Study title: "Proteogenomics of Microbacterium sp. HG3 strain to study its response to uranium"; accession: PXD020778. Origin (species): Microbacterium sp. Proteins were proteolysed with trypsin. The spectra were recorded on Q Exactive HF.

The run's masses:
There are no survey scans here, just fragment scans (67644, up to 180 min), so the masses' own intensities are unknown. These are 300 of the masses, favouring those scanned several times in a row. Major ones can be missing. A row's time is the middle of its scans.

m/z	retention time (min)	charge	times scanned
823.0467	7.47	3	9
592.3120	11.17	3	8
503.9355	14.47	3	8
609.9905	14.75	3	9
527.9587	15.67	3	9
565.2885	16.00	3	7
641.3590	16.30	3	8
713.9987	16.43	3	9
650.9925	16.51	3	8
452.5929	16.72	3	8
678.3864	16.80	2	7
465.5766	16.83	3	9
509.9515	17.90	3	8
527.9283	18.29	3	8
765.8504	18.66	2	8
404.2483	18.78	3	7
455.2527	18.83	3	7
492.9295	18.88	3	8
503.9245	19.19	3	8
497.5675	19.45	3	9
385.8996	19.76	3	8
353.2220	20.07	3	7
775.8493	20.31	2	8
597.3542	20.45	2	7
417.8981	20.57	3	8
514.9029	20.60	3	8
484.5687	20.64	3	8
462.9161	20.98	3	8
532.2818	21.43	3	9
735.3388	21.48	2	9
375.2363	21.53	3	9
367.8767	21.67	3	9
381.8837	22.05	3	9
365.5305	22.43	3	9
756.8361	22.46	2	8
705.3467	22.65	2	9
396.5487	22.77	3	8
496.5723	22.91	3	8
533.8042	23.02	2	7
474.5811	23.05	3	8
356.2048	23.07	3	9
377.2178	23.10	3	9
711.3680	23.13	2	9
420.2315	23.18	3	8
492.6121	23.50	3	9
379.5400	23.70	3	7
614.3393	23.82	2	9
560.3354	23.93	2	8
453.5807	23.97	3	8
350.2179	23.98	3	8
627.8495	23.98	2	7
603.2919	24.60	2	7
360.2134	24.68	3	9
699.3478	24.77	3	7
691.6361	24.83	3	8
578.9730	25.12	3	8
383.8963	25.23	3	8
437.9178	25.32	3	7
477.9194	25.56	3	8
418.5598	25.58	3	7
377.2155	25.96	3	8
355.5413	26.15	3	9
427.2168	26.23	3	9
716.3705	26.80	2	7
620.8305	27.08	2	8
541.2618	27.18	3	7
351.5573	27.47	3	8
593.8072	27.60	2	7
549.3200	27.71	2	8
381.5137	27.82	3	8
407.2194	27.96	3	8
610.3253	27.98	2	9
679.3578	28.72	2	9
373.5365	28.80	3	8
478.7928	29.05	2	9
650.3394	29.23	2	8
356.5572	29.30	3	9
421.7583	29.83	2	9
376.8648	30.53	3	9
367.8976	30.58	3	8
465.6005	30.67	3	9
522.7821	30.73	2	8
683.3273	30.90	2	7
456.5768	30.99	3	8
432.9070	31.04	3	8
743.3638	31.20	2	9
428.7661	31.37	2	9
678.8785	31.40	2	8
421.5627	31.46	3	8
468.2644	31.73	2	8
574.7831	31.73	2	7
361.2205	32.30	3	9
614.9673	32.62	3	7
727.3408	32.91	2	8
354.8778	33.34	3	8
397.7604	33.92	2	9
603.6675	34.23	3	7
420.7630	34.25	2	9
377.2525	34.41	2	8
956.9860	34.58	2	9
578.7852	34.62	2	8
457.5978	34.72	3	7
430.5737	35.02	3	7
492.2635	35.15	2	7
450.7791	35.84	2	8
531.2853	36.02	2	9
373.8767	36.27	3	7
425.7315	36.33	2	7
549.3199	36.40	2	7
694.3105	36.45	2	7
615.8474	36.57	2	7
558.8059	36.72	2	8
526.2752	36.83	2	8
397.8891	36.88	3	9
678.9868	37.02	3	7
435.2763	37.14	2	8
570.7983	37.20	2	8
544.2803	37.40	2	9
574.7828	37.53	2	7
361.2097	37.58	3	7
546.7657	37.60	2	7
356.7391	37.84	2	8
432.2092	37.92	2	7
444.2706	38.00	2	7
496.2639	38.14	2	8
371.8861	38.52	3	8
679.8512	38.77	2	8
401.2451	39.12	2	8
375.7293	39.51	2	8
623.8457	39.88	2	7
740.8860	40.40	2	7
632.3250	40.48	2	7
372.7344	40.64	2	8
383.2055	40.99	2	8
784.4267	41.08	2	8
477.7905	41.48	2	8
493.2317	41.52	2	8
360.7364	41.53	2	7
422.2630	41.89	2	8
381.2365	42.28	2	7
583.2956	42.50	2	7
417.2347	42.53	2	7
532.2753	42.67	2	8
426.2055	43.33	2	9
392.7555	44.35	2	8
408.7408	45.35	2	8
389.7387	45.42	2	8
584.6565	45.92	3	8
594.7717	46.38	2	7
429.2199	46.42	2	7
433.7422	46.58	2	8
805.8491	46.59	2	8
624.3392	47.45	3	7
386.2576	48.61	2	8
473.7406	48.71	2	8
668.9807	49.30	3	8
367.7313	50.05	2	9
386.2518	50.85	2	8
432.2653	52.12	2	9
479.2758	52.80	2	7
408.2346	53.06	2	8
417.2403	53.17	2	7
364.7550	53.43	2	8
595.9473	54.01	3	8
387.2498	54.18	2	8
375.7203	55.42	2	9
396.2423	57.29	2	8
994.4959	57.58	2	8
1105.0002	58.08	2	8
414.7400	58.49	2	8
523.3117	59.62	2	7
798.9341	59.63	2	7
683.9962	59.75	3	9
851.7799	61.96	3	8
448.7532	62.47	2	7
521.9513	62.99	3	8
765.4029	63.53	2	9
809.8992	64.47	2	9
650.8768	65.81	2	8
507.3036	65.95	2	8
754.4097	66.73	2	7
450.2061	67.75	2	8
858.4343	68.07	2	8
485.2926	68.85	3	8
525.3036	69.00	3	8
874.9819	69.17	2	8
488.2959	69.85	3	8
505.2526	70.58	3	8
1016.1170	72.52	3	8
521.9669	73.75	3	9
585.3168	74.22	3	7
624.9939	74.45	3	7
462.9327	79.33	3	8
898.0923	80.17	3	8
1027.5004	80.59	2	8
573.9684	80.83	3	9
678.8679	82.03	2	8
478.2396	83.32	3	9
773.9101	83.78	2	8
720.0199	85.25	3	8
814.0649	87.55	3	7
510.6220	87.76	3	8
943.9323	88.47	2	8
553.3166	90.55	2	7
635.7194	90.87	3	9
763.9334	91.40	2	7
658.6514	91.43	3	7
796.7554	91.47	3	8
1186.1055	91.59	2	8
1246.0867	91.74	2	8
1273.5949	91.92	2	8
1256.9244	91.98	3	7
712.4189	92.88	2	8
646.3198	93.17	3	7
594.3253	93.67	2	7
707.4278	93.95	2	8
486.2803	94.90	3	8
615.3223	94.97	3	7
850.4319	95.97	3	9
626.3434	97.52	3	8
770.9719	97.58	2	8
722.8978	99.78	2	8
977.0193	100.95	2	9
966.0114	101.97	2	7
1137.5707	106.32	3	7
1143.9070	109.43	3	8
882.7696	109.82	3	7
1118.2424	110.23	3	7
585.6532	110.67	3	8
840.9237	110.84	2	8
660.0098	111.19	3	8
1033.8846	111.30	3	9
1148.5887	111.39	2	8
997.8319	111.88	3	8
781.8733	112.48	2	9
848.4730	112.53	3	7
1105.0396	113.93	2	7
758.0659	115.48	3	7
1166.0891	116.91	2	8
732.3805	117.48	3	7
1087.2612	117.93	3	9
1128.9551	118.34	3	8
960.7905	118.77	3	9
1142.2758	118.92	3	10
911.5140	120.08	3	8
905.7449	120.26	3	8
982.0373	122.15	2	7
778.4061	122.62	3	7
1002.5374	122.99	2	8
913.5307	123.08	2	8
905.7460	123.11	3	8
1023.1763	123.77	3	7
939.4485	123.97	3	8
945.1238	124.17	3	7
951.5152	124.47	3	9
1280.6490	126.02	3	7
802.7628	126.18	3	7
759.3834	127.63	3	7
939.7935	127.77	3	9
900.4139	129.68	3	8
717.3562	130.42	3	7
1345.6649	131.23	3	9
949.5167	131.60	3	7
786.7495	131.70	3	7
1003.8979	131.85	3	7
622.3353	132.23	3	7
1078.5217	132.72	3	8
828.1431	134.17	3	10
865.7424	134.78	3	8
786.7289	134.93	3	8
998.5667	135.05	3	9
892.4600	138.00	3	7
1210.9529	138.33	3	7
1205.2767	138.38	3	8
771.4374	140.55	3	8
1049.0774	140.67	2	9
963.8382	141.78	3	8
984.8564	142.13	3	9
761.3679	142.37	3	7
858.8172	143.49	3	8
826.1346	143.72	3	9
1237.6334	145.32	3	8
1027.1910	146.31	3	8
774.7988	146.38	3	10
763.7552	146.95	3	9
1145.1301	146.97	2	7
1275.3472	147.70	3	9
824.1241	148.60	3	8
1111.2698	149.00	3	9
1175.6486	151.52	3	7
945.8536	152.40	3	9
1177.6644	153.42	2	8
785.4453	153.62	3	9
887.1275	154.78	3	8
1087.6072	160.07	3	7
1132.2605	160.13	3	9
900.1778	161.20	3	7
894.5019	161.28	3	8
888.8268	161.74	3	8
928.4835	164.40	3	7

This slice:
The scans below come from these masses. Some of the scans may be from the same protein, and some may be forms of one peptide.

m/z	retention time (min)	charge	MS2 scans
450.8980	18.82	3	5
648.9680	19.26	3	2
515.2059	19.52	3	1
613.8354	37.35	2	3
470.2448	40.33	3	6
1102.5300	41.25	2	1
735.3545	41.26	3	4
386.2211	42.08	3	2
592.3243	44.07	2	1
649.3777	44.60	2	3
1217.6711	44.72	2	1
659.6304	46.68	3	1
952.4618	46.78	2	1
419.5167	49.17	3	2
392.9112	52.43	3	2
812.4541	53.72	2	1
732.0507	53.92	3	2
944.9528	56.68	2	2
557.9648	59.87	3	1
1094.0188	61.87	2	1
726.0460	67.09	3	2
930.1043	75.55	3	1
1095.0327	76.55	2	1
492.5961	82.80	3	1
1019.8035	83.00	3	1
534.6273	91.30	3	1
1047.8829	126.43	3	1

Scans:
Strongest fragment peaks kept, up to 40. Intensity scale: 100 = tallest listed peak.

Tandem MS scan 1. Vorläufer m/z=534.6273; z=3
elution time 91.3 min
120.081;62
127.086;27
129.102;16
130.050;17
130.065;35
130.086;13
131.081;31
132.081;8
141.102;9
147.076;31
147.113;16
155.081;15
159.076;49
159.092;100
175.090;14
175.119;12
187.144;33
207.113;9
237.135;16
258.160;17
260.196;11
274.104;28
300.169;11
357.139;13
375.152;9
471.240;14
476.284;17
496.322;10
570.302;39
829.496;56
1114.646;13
Best candidate: TGDTIWVSFVHVLK [confident, 99%]
Source protein: SnoaL-like domain-containing protein (MLI01_01990, A0A4Y4B549, Microbacterium maritypicum)
Interpreted peaks:
159.092  immonium W
120.081  immonium F
829.496  y7
159.076  b2
131.081  a2
274.104  b3
237.135  int VH
129.102  y1-H2O
147.113  y1
1114.646  y9
130.086  y1-NH3
357.139  b4-H2O
260.196  y2
300.169  int IW
496.322  y4
375.152  b4

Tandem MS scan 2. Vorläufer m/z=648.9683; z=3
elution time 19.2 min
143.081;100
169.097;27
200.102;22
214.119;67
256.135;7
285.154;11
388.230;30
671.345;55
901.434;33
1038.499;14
Best candidate: AAAAQAEMYHTEPADAAAR [fairly confident, 90%]
Interpreted peaks:
143.081  b2
214.119  b3
671.345  y7
901.434  y9
388.230  y4
169.097  int PA
200.102  int AQ
1038.499  y10
285.154  b4

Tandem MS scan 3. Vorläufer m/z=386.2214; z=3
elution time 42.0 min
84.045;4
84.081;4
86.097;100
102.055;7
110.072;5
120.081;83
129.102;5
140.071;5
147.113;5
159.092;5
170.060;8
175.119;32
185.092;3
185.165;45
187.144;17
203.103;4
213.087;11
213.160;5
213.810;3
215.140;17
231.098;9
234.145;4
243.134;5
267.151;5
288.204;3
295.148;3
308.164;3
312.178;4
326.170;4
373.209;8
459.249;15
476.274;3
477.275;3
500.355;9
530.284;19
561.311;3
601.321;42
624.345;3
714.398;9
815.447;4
Best candidate: VIETIAAFHR [tentative, 50%] or VLETIAAFHR [tentative, 50%]
These differ only by I and L, which have the same mass.
Source protein: Aminotransferase (PWF71_11545, A0AAJ5SK74, Microbacterium maritypicum)
Interpreted peaks for the first candidate:
86.097  immonium L/I
120.081  immonium F
185.165  a2
601.321  y5
175.119  y1
530.284  y4
187.144  int TI-CO
215.140  int TI
459.249  y3
213.087  int ET-H2O
714.398  y6
231.098  int ET
102.055  immonium E
243.134  int IE
213.160  b2
110.072  immonium H
815.447  y7
312.178  y2
84.045  immonium E-H2O
203.103  int ET-CO
295.148  y2-NH3

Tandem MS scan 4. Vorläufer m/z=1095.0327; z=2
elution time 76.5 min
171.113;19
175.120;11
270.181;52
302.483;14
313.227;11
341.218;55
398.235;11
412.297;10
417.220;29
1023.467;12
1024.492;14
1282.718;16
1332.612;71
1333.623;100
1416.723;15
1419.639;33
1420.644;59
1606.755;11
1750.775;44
Best candidate: AVVAVGSWSPPDSQLYDNAGR [fairly confident, 90%]
Interpreted peaks:
1333.623  y12 isotope
1332.612  y12
341.218  b4
270.181  b3
1419.639  y13
417.220  y4
171.113  b2
1023.467  y9
175.120  y1

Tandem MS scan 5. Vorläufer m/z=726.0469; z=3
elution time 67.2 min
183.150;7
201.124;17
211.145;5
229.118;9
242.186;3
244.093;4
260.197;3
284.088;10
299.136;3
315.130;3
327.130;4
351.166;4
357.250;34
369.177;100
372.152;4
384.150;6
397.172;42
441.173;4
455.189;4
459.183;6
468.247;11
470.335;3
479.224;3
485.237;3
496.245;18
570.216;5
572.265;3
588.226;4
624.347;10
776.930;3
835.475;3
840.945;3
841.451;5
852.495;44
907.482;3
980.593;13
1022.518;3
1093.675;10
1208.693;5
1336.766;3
Best candidate: (-17.03)-QGDIVESGAGADIKPGNNLPLK [confident, 99%]
Source protein: 50S ribosomal protein L2 (rplB, A0ACD4B3S3, Microbacterium maritypicum)
Interpreted peaks:
369.177  a4
852.495  y8
397.172  b4
357.250  y3
496.245  b5
201.124  int DI-CO
980.593  y9
468.247  a5
284.088  b3
1093.675  y10
229.118  int DI
183.150  int LP-CO
1208.693  y11
211.145  int LP
841.451  y17++ isotope
244.093  int GAD
1336.766  y13
242.186  y2-H2O
835.475  y8-NH3
260.197  y2
840.945  y17++
315.130  int AGAD
470.335  y4

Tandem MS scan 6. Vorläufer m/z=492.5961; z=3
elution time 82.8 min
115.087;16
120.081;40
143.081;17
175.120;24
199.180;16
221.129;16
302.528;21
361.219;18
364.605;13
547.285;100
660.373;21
Best candidate: AASTSIGDLLGEVSR [fairly confident, 90%]
Source protein: Transporter (MLI01_31980, A0A4Y4BEI5, Microbacterium maritypicum)
Interpreted peaks:
547.285  y5
175.120  y1
660.373  y6
361.219  y3
143.081  b2
115.087  a2

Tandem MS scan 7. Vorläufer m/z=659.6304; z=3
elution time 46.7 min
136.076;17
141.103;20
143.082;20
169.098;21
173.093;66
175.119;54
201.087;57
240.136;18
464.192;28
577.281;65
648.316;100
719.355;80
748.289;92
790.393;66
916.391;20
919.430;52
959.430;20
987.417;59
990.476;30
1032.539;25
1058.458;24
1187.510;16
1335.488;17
Best candidate: DRDTMEPAAAEAAAIC(+57.02)ER [confident, 99%]
Source protein: Aminotransferase (PWF71_11545, A0AAJ5SK74, Microbacterium maritypicum)
Interpreted peaks:
648.316  y5
748.289  b6
719.355  y6
790.393  y7
173.093  int AE-CO
577.281  y4
987.417  b9
201.087  int AE
175.119  y1
919.430  y8
990.476  y9
464.192  y3
1058.458  b10
169.098  int PA
959.430  a9
143.082  int AA
141.103  int PA-CO
916.391  b8
240.136  int PAA
1187.510  b11

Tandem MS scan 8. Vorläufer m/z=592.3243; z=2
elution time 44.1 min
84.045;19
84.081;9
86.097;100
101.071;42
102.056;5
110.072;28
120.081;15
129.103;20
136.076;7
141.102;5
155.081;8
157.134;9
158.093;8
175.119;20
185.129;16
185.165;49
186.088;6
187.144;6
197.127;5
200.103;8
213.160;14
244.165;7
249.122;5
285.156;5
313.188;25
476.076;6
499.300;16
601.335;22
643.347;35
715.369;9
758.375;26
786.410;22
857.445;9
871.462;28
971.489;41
Best candidate: LAQLDGSPLGGR [confident, 99%]
Interpreted peaks:
86.097  immonium L/I
101.071  immonium Q
643.347  y7
871.462  y9
758.375  y8
313.188  b3
175.119  y1
84.045  immonium Q-NH3
185.129  b2
499.300  y5
157.134  a2
200.103  int AQ
158.093  y1-NH3
285.156  y6-NH3++

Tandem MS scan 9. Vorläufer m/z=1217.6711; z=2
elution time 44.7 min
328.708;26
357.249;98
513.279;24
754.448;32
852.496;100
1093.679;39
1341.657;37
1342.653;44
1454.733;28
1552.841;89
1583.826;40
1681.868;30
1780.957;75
Against scan 5, this peptide measures about 258.21 Da heavier. Recurring here: that scan's y3, y8 and y10. Moved by the same mass: scan 5's b5 to 754.448 (b7 here).
Best candidate: LKQGDIVESGAGADIKPGNNLPLK [tentative, 60%]
Source protein: 50S ribosomal protein L2 (rplB, A0ACD4B3S3, Microbacterium maritypicum), if the peptide is right
Interpreted peaks:
852.496  y8
357.249  y3
1342.653  b14 isotope
1093.679  y10
1341.657  b14
754.448  b7
1454.733  b15

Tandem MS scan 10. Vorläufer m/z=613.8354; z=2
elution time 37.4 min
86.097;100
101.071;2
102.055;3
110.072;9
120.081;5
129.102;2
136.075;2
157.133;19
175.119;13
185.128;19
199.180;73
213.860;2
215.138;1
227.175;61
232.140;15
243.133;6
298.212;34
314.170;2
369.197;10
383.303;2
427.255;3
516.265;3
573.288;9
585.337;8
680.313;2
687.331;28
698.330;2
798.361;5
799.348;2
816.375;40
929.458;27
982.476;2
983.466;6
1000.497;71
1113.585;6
Best candidate: ILALENGFHGR [confident, 99%]
Interpreted peaks:
86.097  immonium L/I
199.180  a2
1000.497  y9
227.175  b2
816.375  y7
298.212  b3
687.331  y6
929.458  y8
185.128  int LA
157.133  int LA-CO
232.140  y2
175.119  y1
369.197  y3
573.288  y5
110.072  immonium H
1113.585  y10
983.466  y9-NH3
243.133  int LE
120.081  immonium F
798.361  y7-H2O
516.265  y4
427.255  int LALE
102.055  immonium E
799.348  y7-NH3
314.170  int ALE
982.476  y9-H2O
215.138  int LE-CO

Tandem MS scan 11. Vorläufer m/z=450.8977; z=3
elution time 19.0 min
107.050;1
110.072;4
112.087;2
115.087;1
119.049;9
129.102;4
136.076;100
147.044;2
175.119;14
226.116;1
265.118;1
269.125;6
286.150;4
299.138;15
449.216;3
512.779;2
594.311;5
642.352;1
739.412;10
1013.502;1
Best candidate: YYERPPQIER [confident, 99%]
Source protein: Aminotransferase (PWF71_11545, A0AAJ5SK74, Microbacterium maritypicum)
Interpreted peaks:
136.076  immonium Y
299.138  a2
175.119  y1
739.412  y6
594.311  y9++
286.150  y2-H2O
449.216  int YER
512.779  y8++
112.087  immonium R-NH3
642.352  y5
226.116  int PQ

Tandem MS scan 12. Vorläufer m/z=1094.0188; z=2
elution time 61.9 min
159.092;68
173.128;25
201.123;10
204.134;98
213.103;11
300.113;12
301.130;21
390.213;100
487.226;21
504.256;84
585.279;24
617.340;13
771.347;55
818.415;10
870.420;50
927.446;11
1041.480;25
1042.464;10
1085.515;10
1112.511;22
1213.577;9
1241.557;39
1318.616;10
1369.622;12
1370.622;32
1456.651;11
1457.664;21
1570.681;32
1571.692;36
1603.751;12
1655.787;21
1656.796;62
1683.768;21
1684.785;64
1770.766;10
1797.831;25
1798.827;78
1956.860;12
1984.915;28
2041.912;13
Best candidate: C(+39.99)RATIGEVGNAEQSNINWGK [leaning, 70%]
Source protein: 50S ribosomal protein L2 (rplB, A0ACD4B3S3, Microbacterium maritypicum), if the peptide is right
Interpreted peaks:
390.213  y3
204.134  y2
504.256  y4
159.092  immonium W
771.347  b7
870.420  b8
1241.557  b12
1571.692  b15 isotope
1570.681  b15
1041.480  b10
1797.831  b17
585.279  b5
1112.511  b11
1683.768  b16
301.130  int NW
487.226  y4-NH3
1655.787  a16
617.340  y5
1369.622  b13
300.113  b2
927.446  b9
1456.651  b14
818.415  y7
1085.515  prec-NH3++

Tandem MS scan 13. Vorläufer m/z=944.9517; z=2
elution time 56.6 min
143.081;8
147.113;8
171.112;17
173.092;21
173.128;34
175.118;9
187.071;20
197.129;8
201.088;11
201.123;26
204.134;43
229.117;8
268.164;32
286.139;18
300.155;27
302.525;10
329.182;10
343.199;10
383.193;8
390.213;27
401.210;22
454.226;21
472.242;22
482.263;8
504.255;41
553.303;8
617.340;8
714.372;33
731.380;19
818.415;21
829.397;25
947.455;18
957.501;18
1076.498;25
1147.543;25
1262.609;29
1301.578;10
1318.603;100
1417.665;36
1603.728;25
Best candidate: ATIGEVGNAEQ(+0.98)SNINWGK [confident, 99%]
Source protein: 50S ribosomal protein L2 (rplB, A0ACD4B3S3, Microbacterium maritypicum)
Interpreted peaks:
1318.603  y12
204.134  y2
504.255  y4
1417.665  y13
268.164  b3-H2O
300.155  int IGE
390.213  y3
201.123  int EV-CO
1603.728  y15
1147.543  y10
1076.498  y9
472.242  b5
173.092  b2
818.415  y7
454.226  b5-H2O
187.071  int GE
731.380  y6
947.455  y8
286.139  int GEV
171.112  int IG
201.088  int AE
343.199  b4
1301.578  y12-NH3
147.113  y1
617.340  y5
229.117  int EV
553.303  b6-H2O

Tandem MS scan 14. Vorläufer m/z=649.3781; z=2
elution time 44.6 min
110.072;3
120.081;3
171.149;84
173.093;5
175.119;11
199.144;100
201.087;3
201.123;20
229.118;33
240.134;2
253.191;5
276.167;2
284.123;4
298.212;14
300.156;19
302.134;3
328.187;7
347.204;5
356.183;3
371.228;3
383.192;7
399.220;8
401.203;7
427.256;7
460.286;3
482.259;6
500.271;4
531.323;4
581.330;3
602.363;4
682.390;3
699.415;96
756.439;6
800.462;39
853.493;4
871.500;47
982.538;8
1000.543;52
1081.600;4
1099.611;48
Best candidate: VVVEATPAALATR [confident, 99%]
Source protein: 6-phosphogluconolactonase (pgl, A0AAD3X5S5, Microbacterium maritypicum)
Interpreted peaks:
199.144  b2
699.415  y7
171.149  a2
1000.543  y10
1099.611  y11
871.500  y9
800.462  y8
229.118  int VE
201.123  int VE-CO
300.156  int VEA
298.212  b3
175.119  y1
982.538  y10-H2O
401.203  int VEAT
328.187  int VVE
427.256  b4
173.093  int AT
347.204  y3
853.493  y9-H2O
284.123  int EAT-H2O
531.323  y5
602.363  y6
1081.600  y11-H2O
682.390  y7-NH3
581.330  b6-H2O
460.286  y4
302.134  int EAT
201.087  int EA
276.167  y2
240.134  int PAA

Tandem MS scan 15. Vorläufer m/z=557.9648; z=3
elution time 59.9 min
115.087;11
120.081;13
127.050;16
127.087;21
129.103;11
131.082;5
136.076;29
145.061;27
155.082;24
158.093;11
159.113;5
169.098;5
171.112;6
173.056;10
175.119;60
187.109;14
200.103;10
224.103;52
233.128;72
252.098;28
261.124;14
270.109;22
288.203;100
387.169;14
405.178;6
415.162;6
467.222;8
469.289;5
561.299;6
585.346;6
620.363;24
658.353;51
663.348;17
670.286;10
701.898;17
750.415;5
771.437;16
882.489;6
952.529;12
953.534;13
Best candidate: DGPYAQLRLPSGEIR [confident, 99%]
Source protein: 50S ribosomal protein L2 (rplB, A0ACD4B3S3, Microbacterium maritypicum)
Interpreted peaks:
288.203  y2
233.128  int PY-CO
175.119  y1
658.353  y6
136.076  immonium Y
252.098  b3-H2O
145.061  a2
620.363  y11++
155.082  int GP
270.109  b3
127.087  int GP-CO
701.898  y12++
771.437  y7
261.124  int PY
158.093  y1-NH3
200.103  int AQ
173.056  b2
561.299  y5
415.162  b4-H2O
469.289  int AQLR
750.415  y13++

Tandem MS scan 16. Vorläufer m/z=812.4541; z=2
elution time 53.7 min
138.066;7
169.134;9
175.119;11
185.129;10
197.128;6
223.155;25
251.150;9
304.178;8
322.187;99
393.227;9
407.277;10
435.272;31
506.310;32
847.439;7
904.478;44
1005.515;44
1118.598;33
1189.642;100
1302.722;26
Best candidate: IAHIALTGGSMGGAVLR [tentative, 50%] or LAHIALTGGSMGGAVLR [tentative, 50%]
These differ only by I and L, which have the same mass.
Source protein: 6-phosphogluconolactonase (pgl, A0AAD3X5S5, Microbacterium maritypicum)
Interpreted peaks for the first candidate:
1189.642  y13
322.187  b3
1005.515  y11
1118.598  y12
506.310  b5
435.272  b4
1302.722  y14
223.155  int HI-CO
175.119  y1
185.129  b2
407.277  a4
251.150  int HI
393.227  int AHIA
304.178  b3-H2O
847.439  y9

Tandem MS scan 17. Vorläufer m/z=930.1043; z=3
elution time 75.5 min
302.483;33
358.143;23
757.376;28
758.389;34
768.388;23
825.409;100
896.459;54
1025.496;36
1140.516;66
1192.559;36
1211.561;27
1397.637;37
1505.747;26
Best candidate: VIVHPEC(+57.02)PMEVVDAADEAGSTEYIR picked at isotope +1 [fairly confident, 90%]
Source protein: Quinolinate synthase (nadA, A0A4Y4BAL4, Microbacterium maritypicum)
Interpreted peaks:
825.409  y7
1140.516  y10
896.459  y8
1397.637  y13
1192.559  b10
1025.496  y9
1211.561  y11
1505.747  b13
768.388  y6
358.143  int PME

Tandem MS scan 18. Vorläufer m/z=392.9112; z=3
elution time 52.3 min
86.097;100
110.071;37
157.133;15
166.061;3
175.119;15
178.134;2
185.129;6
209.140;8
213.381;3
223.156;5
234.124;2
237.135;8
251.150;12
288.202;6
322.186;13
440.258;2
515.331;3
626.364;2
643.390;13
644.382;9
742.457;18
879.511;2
Best candidate: LALHVQNLLR [confident, 99%]
Source protein: PRD domain-containing protein (F6W70_15235, A0AAD3ZY73, Microbacterium maritypicum)
Interpreted peaks:
86.097  immonium L/I
110.071  immonium H
742.457  y6
157.133  a2
175.119  y1
643.390  y5
322.186  int ALH
251.150  int LH
644.382  b6-H2O
209.140  int HV-CO
237.135  int HV
288.202  y2
185.129  b2
223.156  int LH-CO
515.331  y4
879.511  y7
626.364  y5-NH3
440.258  y7++

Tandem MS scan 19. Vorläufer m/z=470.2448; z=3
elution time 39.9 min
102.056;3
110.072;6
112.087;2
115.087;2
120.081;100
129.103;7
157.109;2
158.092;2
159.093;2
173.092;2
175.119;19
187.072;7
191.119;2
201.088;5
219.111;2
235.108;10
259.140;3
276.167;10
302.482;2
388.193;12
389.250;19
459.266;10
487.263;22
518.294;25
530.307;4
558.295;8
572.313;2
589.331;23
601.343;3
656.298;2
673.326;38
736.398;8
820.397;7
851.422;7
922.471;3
Best candidate: RGSSVADFAEITR [confident, 99%]
Source protein: 50S ribosomal protein L2 (rplB, A0ACD4B3S3, Microbacterium maritypicum)
Interpreted peaks:
120.081  immonium F
673.326  b7
518.294  y4
589.331  y5
487.263  b5
175.119  y1
389.250  y3
388.193  b4
459.266  a5
276.167  y2
736.398  y6
558.295  b6
851.422  y7
187.072  int AD
820.397  b8
201.088  int AE
530.307  a6
259.140  y2-NH3
102.056  immonium E
922.471  y8
191.119  int FA-CO
656.298  b7-NH3
112.087  immonium R-NH3
158.092  y1-NH3
173.092  int AE-CO
219.111  int FA
157.109  y1-H2O

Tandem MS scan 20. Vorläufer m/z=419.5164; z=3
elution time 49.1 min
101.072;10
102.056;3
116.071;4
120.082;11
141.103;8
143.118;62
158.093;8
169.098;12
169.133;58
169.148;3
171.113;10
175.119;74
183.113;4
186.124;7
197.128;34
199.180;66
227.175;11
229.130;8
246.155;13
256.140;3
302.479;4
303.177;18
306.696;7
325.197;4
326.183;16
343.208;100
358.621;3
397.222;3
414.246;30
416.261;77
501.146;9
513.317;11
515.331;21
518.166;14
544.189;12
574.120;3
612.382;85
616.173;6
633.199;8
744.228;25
Best candidate: TYGDSLDDSGAR [doubtful, 35%]
Source protein: Carbohydrate kinase (RSA3_16595, A0A147F2Y8, Microbacterium testaceum), if the peptide is right
Interpreted peaks:
175.119  y1
303.177  y3
246.155  y2
158.093  y1-NH3
229.130  y2-NH3

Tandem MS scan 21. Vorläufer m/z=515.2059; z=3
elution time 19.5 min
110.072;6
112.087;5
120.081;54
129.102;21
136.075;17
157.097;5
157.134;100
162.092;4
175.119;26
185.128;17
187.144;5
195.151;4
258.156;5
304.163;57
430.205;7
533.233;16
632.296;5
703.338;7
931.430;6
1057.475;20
Best candidate: no peptide assigned

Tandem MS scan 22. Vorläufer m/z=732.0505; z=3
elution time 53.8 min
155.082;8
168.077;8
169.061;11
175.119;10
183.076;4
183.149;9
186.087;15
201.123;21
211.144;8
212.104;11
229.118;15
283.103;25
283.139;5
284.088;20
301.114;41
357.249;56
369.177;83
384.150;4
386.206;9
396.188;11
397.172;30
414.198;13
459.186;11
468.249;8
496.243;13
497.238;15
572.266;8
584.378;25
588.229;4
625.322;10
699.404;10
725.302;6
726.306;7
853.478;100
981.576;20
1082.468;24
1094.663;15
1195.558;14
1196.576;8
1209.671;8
Best candidate: QGDIVESGAGADIKPGN(+0.98)NLPLK [fairly confident, 85%]
Source protein: 50S ribosomal protein L2 (rplB, A0ACD4B3S3, Microbacterium maritypicum)
Interpreted peaks:
853.478  y8
357.249  y3
301.114  b3
397.172  b4-NH3
283.103  b3-H2O
584.378  y5
1082.468  b12-H2O
201.123  int DI-CO
284.088  b3-NH3
981.576  y9
186.087  b2
229.118  int DI
497.238  int PGN(+0.98)NL
1094.663  y10
1195.558  b13-H2O
496.243  b5-NH3
414.198  b4
396.188  b4-H2O
169.061  b2-NH3
699.404  y6
386.206  a4
183.149  int LP-CO
1209.671  y11
155.082  int PG
168.077  b2-H2O
211.144  int LP
384.150  int PGN(+0.98)N

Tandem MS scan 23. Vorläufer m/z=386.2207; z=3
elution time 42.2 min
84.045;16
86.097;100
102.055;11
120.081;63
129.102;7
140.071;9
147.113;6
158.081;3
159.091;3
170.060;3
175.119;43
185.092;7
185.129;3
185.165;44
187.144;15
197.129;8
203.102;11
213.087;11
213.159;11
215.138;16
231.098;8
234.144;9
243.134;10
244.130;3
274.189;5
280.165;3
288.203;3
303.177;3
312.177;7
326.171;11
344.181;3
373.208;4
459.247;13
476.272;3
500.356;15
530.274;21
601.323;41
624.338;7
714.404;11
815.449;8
Best candidate: VIETIAAFHR [tentative, 50%] or VLETIAAFHR [tentative, 50%]
These differ only by I and L, which have the same mass.
Source protein: Aminotransferase (PWF71_11545, A0AAJ5SK74, Microbacterium maritypicum)
Interpreted peaks for the first candidate:
86.097  immonium L/I
120.081  immonium F
185.165  a2
175.119  y1
601.323  y5
530.274  y4
215.138  int TI
84.045  immonium E-H2O
187.144  int TI-CO
459.247  y3
102.055  immonium E
326.171  int IET-H2O
714.404  y6
213.087  int ET-H2O
203.102  int ET-CO
213.159  b2
243.134  int IE
197.129  int TI-H2O
231.098  int ET
815.449  y7
312.177  y2
185.129  int IA
344.181  int IET

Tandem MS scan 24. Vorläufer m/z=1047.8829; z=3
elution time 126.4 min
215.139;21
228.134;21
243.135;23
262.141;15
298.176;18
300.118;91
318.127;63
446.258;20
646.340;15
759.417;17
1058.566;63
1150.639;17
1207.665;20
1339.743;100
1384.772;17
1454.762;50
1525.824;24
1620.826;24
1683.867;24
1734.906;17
Best candidate: no confident match

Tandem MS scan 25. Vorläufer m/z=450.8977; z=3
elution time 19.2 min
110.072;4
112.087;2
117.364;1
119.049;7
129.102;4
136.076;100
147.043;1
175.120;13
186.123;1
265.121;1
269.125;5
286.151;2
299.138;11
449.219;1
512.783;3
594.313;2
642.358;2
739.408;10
The same precursor as scan 11 and at about the same time. Recurring here: scan 11's y1, y5, y6, y8++ and y9++.
Best candidate: YYERPPQIER [confident, 99%]
Source protein: Aminotransferase (PWF71_11545, A0AAJ5SK74, Microbacterium maritypicum)
Interpreted peaks:
136.076  immonium Y
175.120  y1
299.138  a2
739.408  y6
512.783  y8++
286.151  y2-H2O
112.087  immonium R-NH3
594.313  y9++
642.358  y5

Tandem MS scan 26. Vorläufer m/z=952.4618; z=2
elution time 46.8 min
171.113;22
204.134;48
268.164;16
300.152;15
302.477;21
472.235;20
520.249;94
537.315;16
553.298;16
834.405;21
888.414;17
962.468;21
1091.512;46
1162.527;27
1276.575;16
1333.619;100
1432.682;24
Against scan 13, this peptide measures about 15.02 Da heavier. Recurring here: that scan's b5 and y2. Shifted by that mass: scan 13's y8 to 962.468, y9 to 1091.512, y12 to 1333.619, y13 to 1432.682.
Best candidate: ATIGEVGNAEQSNINW(+15.99)GK [leaning, 75%]
Source protein: 50S ribosomal protein L2 (rplB, A0ACD4B3S3, Microbacterium maritypicum), if the peptide is right
Interpreted peaks:
1333.619  y12
520.249  y4
204.134  y2
1091.512  y9
1162.527  y10
1432.682  y13
171.113  int IG
962.468  y8
834.405  y7
472.235  b5
268.164  b3-H2O
553.298  b6-H2O
1276.575  y11
300.152  int IGE

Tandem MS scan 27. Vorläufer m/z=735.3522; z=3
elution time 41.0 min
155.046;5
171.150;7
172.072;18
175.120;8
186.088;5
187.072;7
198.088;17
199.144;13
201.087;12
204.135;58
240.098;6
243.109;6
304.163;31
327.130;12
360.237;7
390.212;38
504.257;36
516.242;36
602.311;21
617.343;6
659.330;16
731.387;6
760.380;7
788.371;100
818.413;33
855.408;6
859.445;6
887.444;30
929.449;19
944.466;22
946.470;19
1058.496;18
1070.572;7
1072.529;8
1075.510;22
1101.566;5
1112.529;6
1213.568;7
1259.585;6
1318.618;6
Against scan 13, this peptide measures about 315.15 Da heavier. The peaks in common include scan 13's y2, y3, y4, y5, y6 and y7.
Best candidate: C(+57.02)RATIGEVGNAEQSNINWGK [confident, 99%]
Source protein: 50S ribosomal protein L2 (rplB, A0ACD4B3S3, Microbacterium maritypicum)
Interpreted peaks:
788.371  b7
204.135  y2
390.212  y3
504.257  y4
818.413  y7
887.444  b8
944.466  b9
1075.510  y9
602.311  b5
946.470  y8
929.449  y8-NH3
172.072  int GN
1058.496  b10
659.330  b6
201.087  int AE
187.072  int GE
760.380  a7
617.343  y5
859.445  a8
731.387  y6
243.109  int GNA
1112.529  b11-NH3
186.088  int NA

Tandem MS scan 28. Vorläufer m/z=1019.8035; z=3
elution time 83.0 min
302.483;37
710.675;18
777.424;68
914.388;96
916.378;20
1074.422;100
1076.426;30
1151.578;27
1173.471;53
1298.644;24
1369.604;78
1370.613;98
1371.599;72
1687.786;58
Best candidate: LAAQYPQHEIFC(+57.02)LDPVVC(+57.02)PC(+57.02)STMYR picked at isotope +2 [fairly confident, 90%]
Source protein: Quinolinate synthase (nadA, A0A4Y4BAL4, Microbacterium maritypicum)
Interpreted peaks:
1074.422  y8
1370.613  y11 isotope
914.388  y7
1369.604  y11
1173.471  y9
1151.578  b10
1298.644  b11

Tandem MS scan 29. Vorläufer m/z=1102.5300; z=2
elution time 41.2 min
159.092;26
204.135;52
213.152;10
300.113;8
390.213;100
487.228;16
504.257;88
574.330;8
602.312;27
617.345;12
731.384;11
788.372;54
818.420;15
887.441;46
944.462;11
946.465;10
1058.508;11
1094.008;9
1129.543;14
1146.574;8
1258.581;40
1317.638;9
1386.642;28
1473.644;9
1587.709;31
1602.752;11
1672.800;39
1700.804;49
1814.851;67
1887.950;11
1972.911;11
Same neutral mass as scan 27, in a different charge state and at about the same time. The peaks in common include that scan's b10, y2, y3, y4, y5, y6, y7 and y8.
Best candidate: C(+57.02)RATIGEVGNAEQSNINWGK [confident, 99%]
Source protein: 50S ribosomal protein L2 (rplB, A0ACD4B3S3, Microbacterium maritypicum)
Interpreted peaks:
390.213  y3
504.257  y4
1814.851  b17
788.372  b7
204.135  y2
1700.804  b16
887.441  b8
1258.581  b12
1672.800  a16
1587.709  b15
1386.642  b13
602.312  b5
159.092  immonium W
487.228  y4-NH3
818.420  y7
1129.543  b11
617.345  y5
731.384  y6
1058.508  b10
944.462  b9
1602.752  y15
946.465  y8
1094.008  prec-NH3++
300.113  b2-NH3

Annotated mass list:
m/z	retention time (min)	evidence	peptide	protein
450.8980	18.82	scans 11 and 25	YYERPPQIER	Aminotransferase (A0AAJ5SK74)
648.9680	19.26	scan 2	AAAAQAEMYHTEPADAAAR	-
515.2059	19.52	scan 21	unknown	-
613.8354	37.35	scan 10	ILALENGFHGR	-
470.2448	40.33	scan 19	RGSSVADFAEITR	rplB
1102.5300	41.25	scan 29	C(+57.02)RATIGEVGNAEQSNINWGK	rplB
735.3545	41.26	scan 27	C(+57.02)RATIGEVGNAEQSNINWGK	rplB
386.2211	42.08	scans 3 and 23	VIETIAAFHR (I or L uncertain)	Aminotransferase (A0AAJ5SK74)
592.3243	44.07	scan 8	LAQLDGSPLGGR	-
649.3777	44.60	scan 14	VVVEATPAALATR	pgl
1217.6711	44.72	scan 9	LKQGDIVESGAGADIKPGNNLPLK (uncertain)	rplB, if the peptide is right
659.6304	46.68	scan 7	DRDTMEPAAAEAAAIC(+57.02)ER	Aminotransferase (A0AAJ5SK74)
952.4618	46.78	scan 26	ATIGEVGNAEQSNINW(+15.99)GK (uncertain)	rplB, if the peptide is right
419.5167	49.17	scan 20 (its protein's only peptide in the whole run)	TYGDSLDDSGAR (only a guess)	Carbohydrate kinase (A0A147F2Y8), if the peptide is right (rests on one peptide)
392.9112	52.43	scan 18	LALHVQNLLR	PRD domain-containing protein (A0AAD3ZY73)
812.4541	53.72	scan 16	IAHIALTGGSMGGAVLR (I or L uncertain)	pgl
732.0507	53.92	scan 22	QGDIVESGAGADIKPGN(+0.98)NLPLK	rplB
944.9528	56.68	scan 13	ATIGEVGNAEQ(+0.98)SNINWGK	rplB
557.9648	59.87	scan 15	DGPYAQLRLPSGEIR	rplB
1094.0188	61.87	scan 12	C(+39.99)RATIGEVGNAEQSNINWGK (uncertain)	rplB, if the peptide is right
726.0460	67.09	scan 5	(-17.03)-QGDIVESGAGADIKPGNNLPLK	rplB
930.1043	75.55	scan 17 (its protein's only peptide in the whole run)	VIVHPEC(+57.02)PMEVVDAADEAGSTEYIR picked at isotope +1	nadA (rests on one peptide)
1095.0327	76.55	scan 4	AVVAVGSWSPPDSQLYDNAGR	-
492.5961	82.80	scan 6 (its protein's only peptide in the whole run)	AASTSIGDLLGEVSR	Transporter (A0A4Y4BEI5) (rests on one peptide)
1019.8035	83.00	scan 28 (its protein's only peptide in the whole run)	LAAQYPQHEIFC(+57.02)LDPVVC(+57.02)PC(+57.02)STMYR picked at isotope +2	nadA (rests on one peptide)
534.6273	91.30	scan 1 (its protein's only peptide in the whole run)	TGDTIWVSFVHVLK	SnoaL-like domain-containing protein (A0A4Y4B549) (rests on one peptide)
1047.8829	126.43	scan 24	unknown	-

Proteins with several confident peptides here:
- Scans 3, 7, 11, 23 and 25: 3 peptides of Aminotransferase (PWF71_11545, A0AAJ5SK74, Microbacterium maritypicum). These scans cover residues 258-267, 579-588 and 926-943 of its 989 residues.
- Scans 5, 13, 15, 19, 22, 27 and 29: 5 peptides of 50S ribosomal protein L2 (rplB, A0ACD4B3S3, Microbacterium maritypicum). These scans cover residues 14-26, 113-134, 169-183 and 189-208 of its 279 residues. Scans 9, 12 and 26 may belong here too.
- Scans 14 and 16: 2 peptides of 6-phosphogluconolactonase (pgl, A0AAD3X5S5, Microbacterium maritypicum). These scans cover residues 13-25 and 43-59 of its 262 residues.
- Scans 17 and 28: 2 peptides of Quinolinate synthase (nadA, A0A4Y4BAL4, Microbacterium maritypicum). These scans cover residues 322-346 and 370-394 of its 445 residues.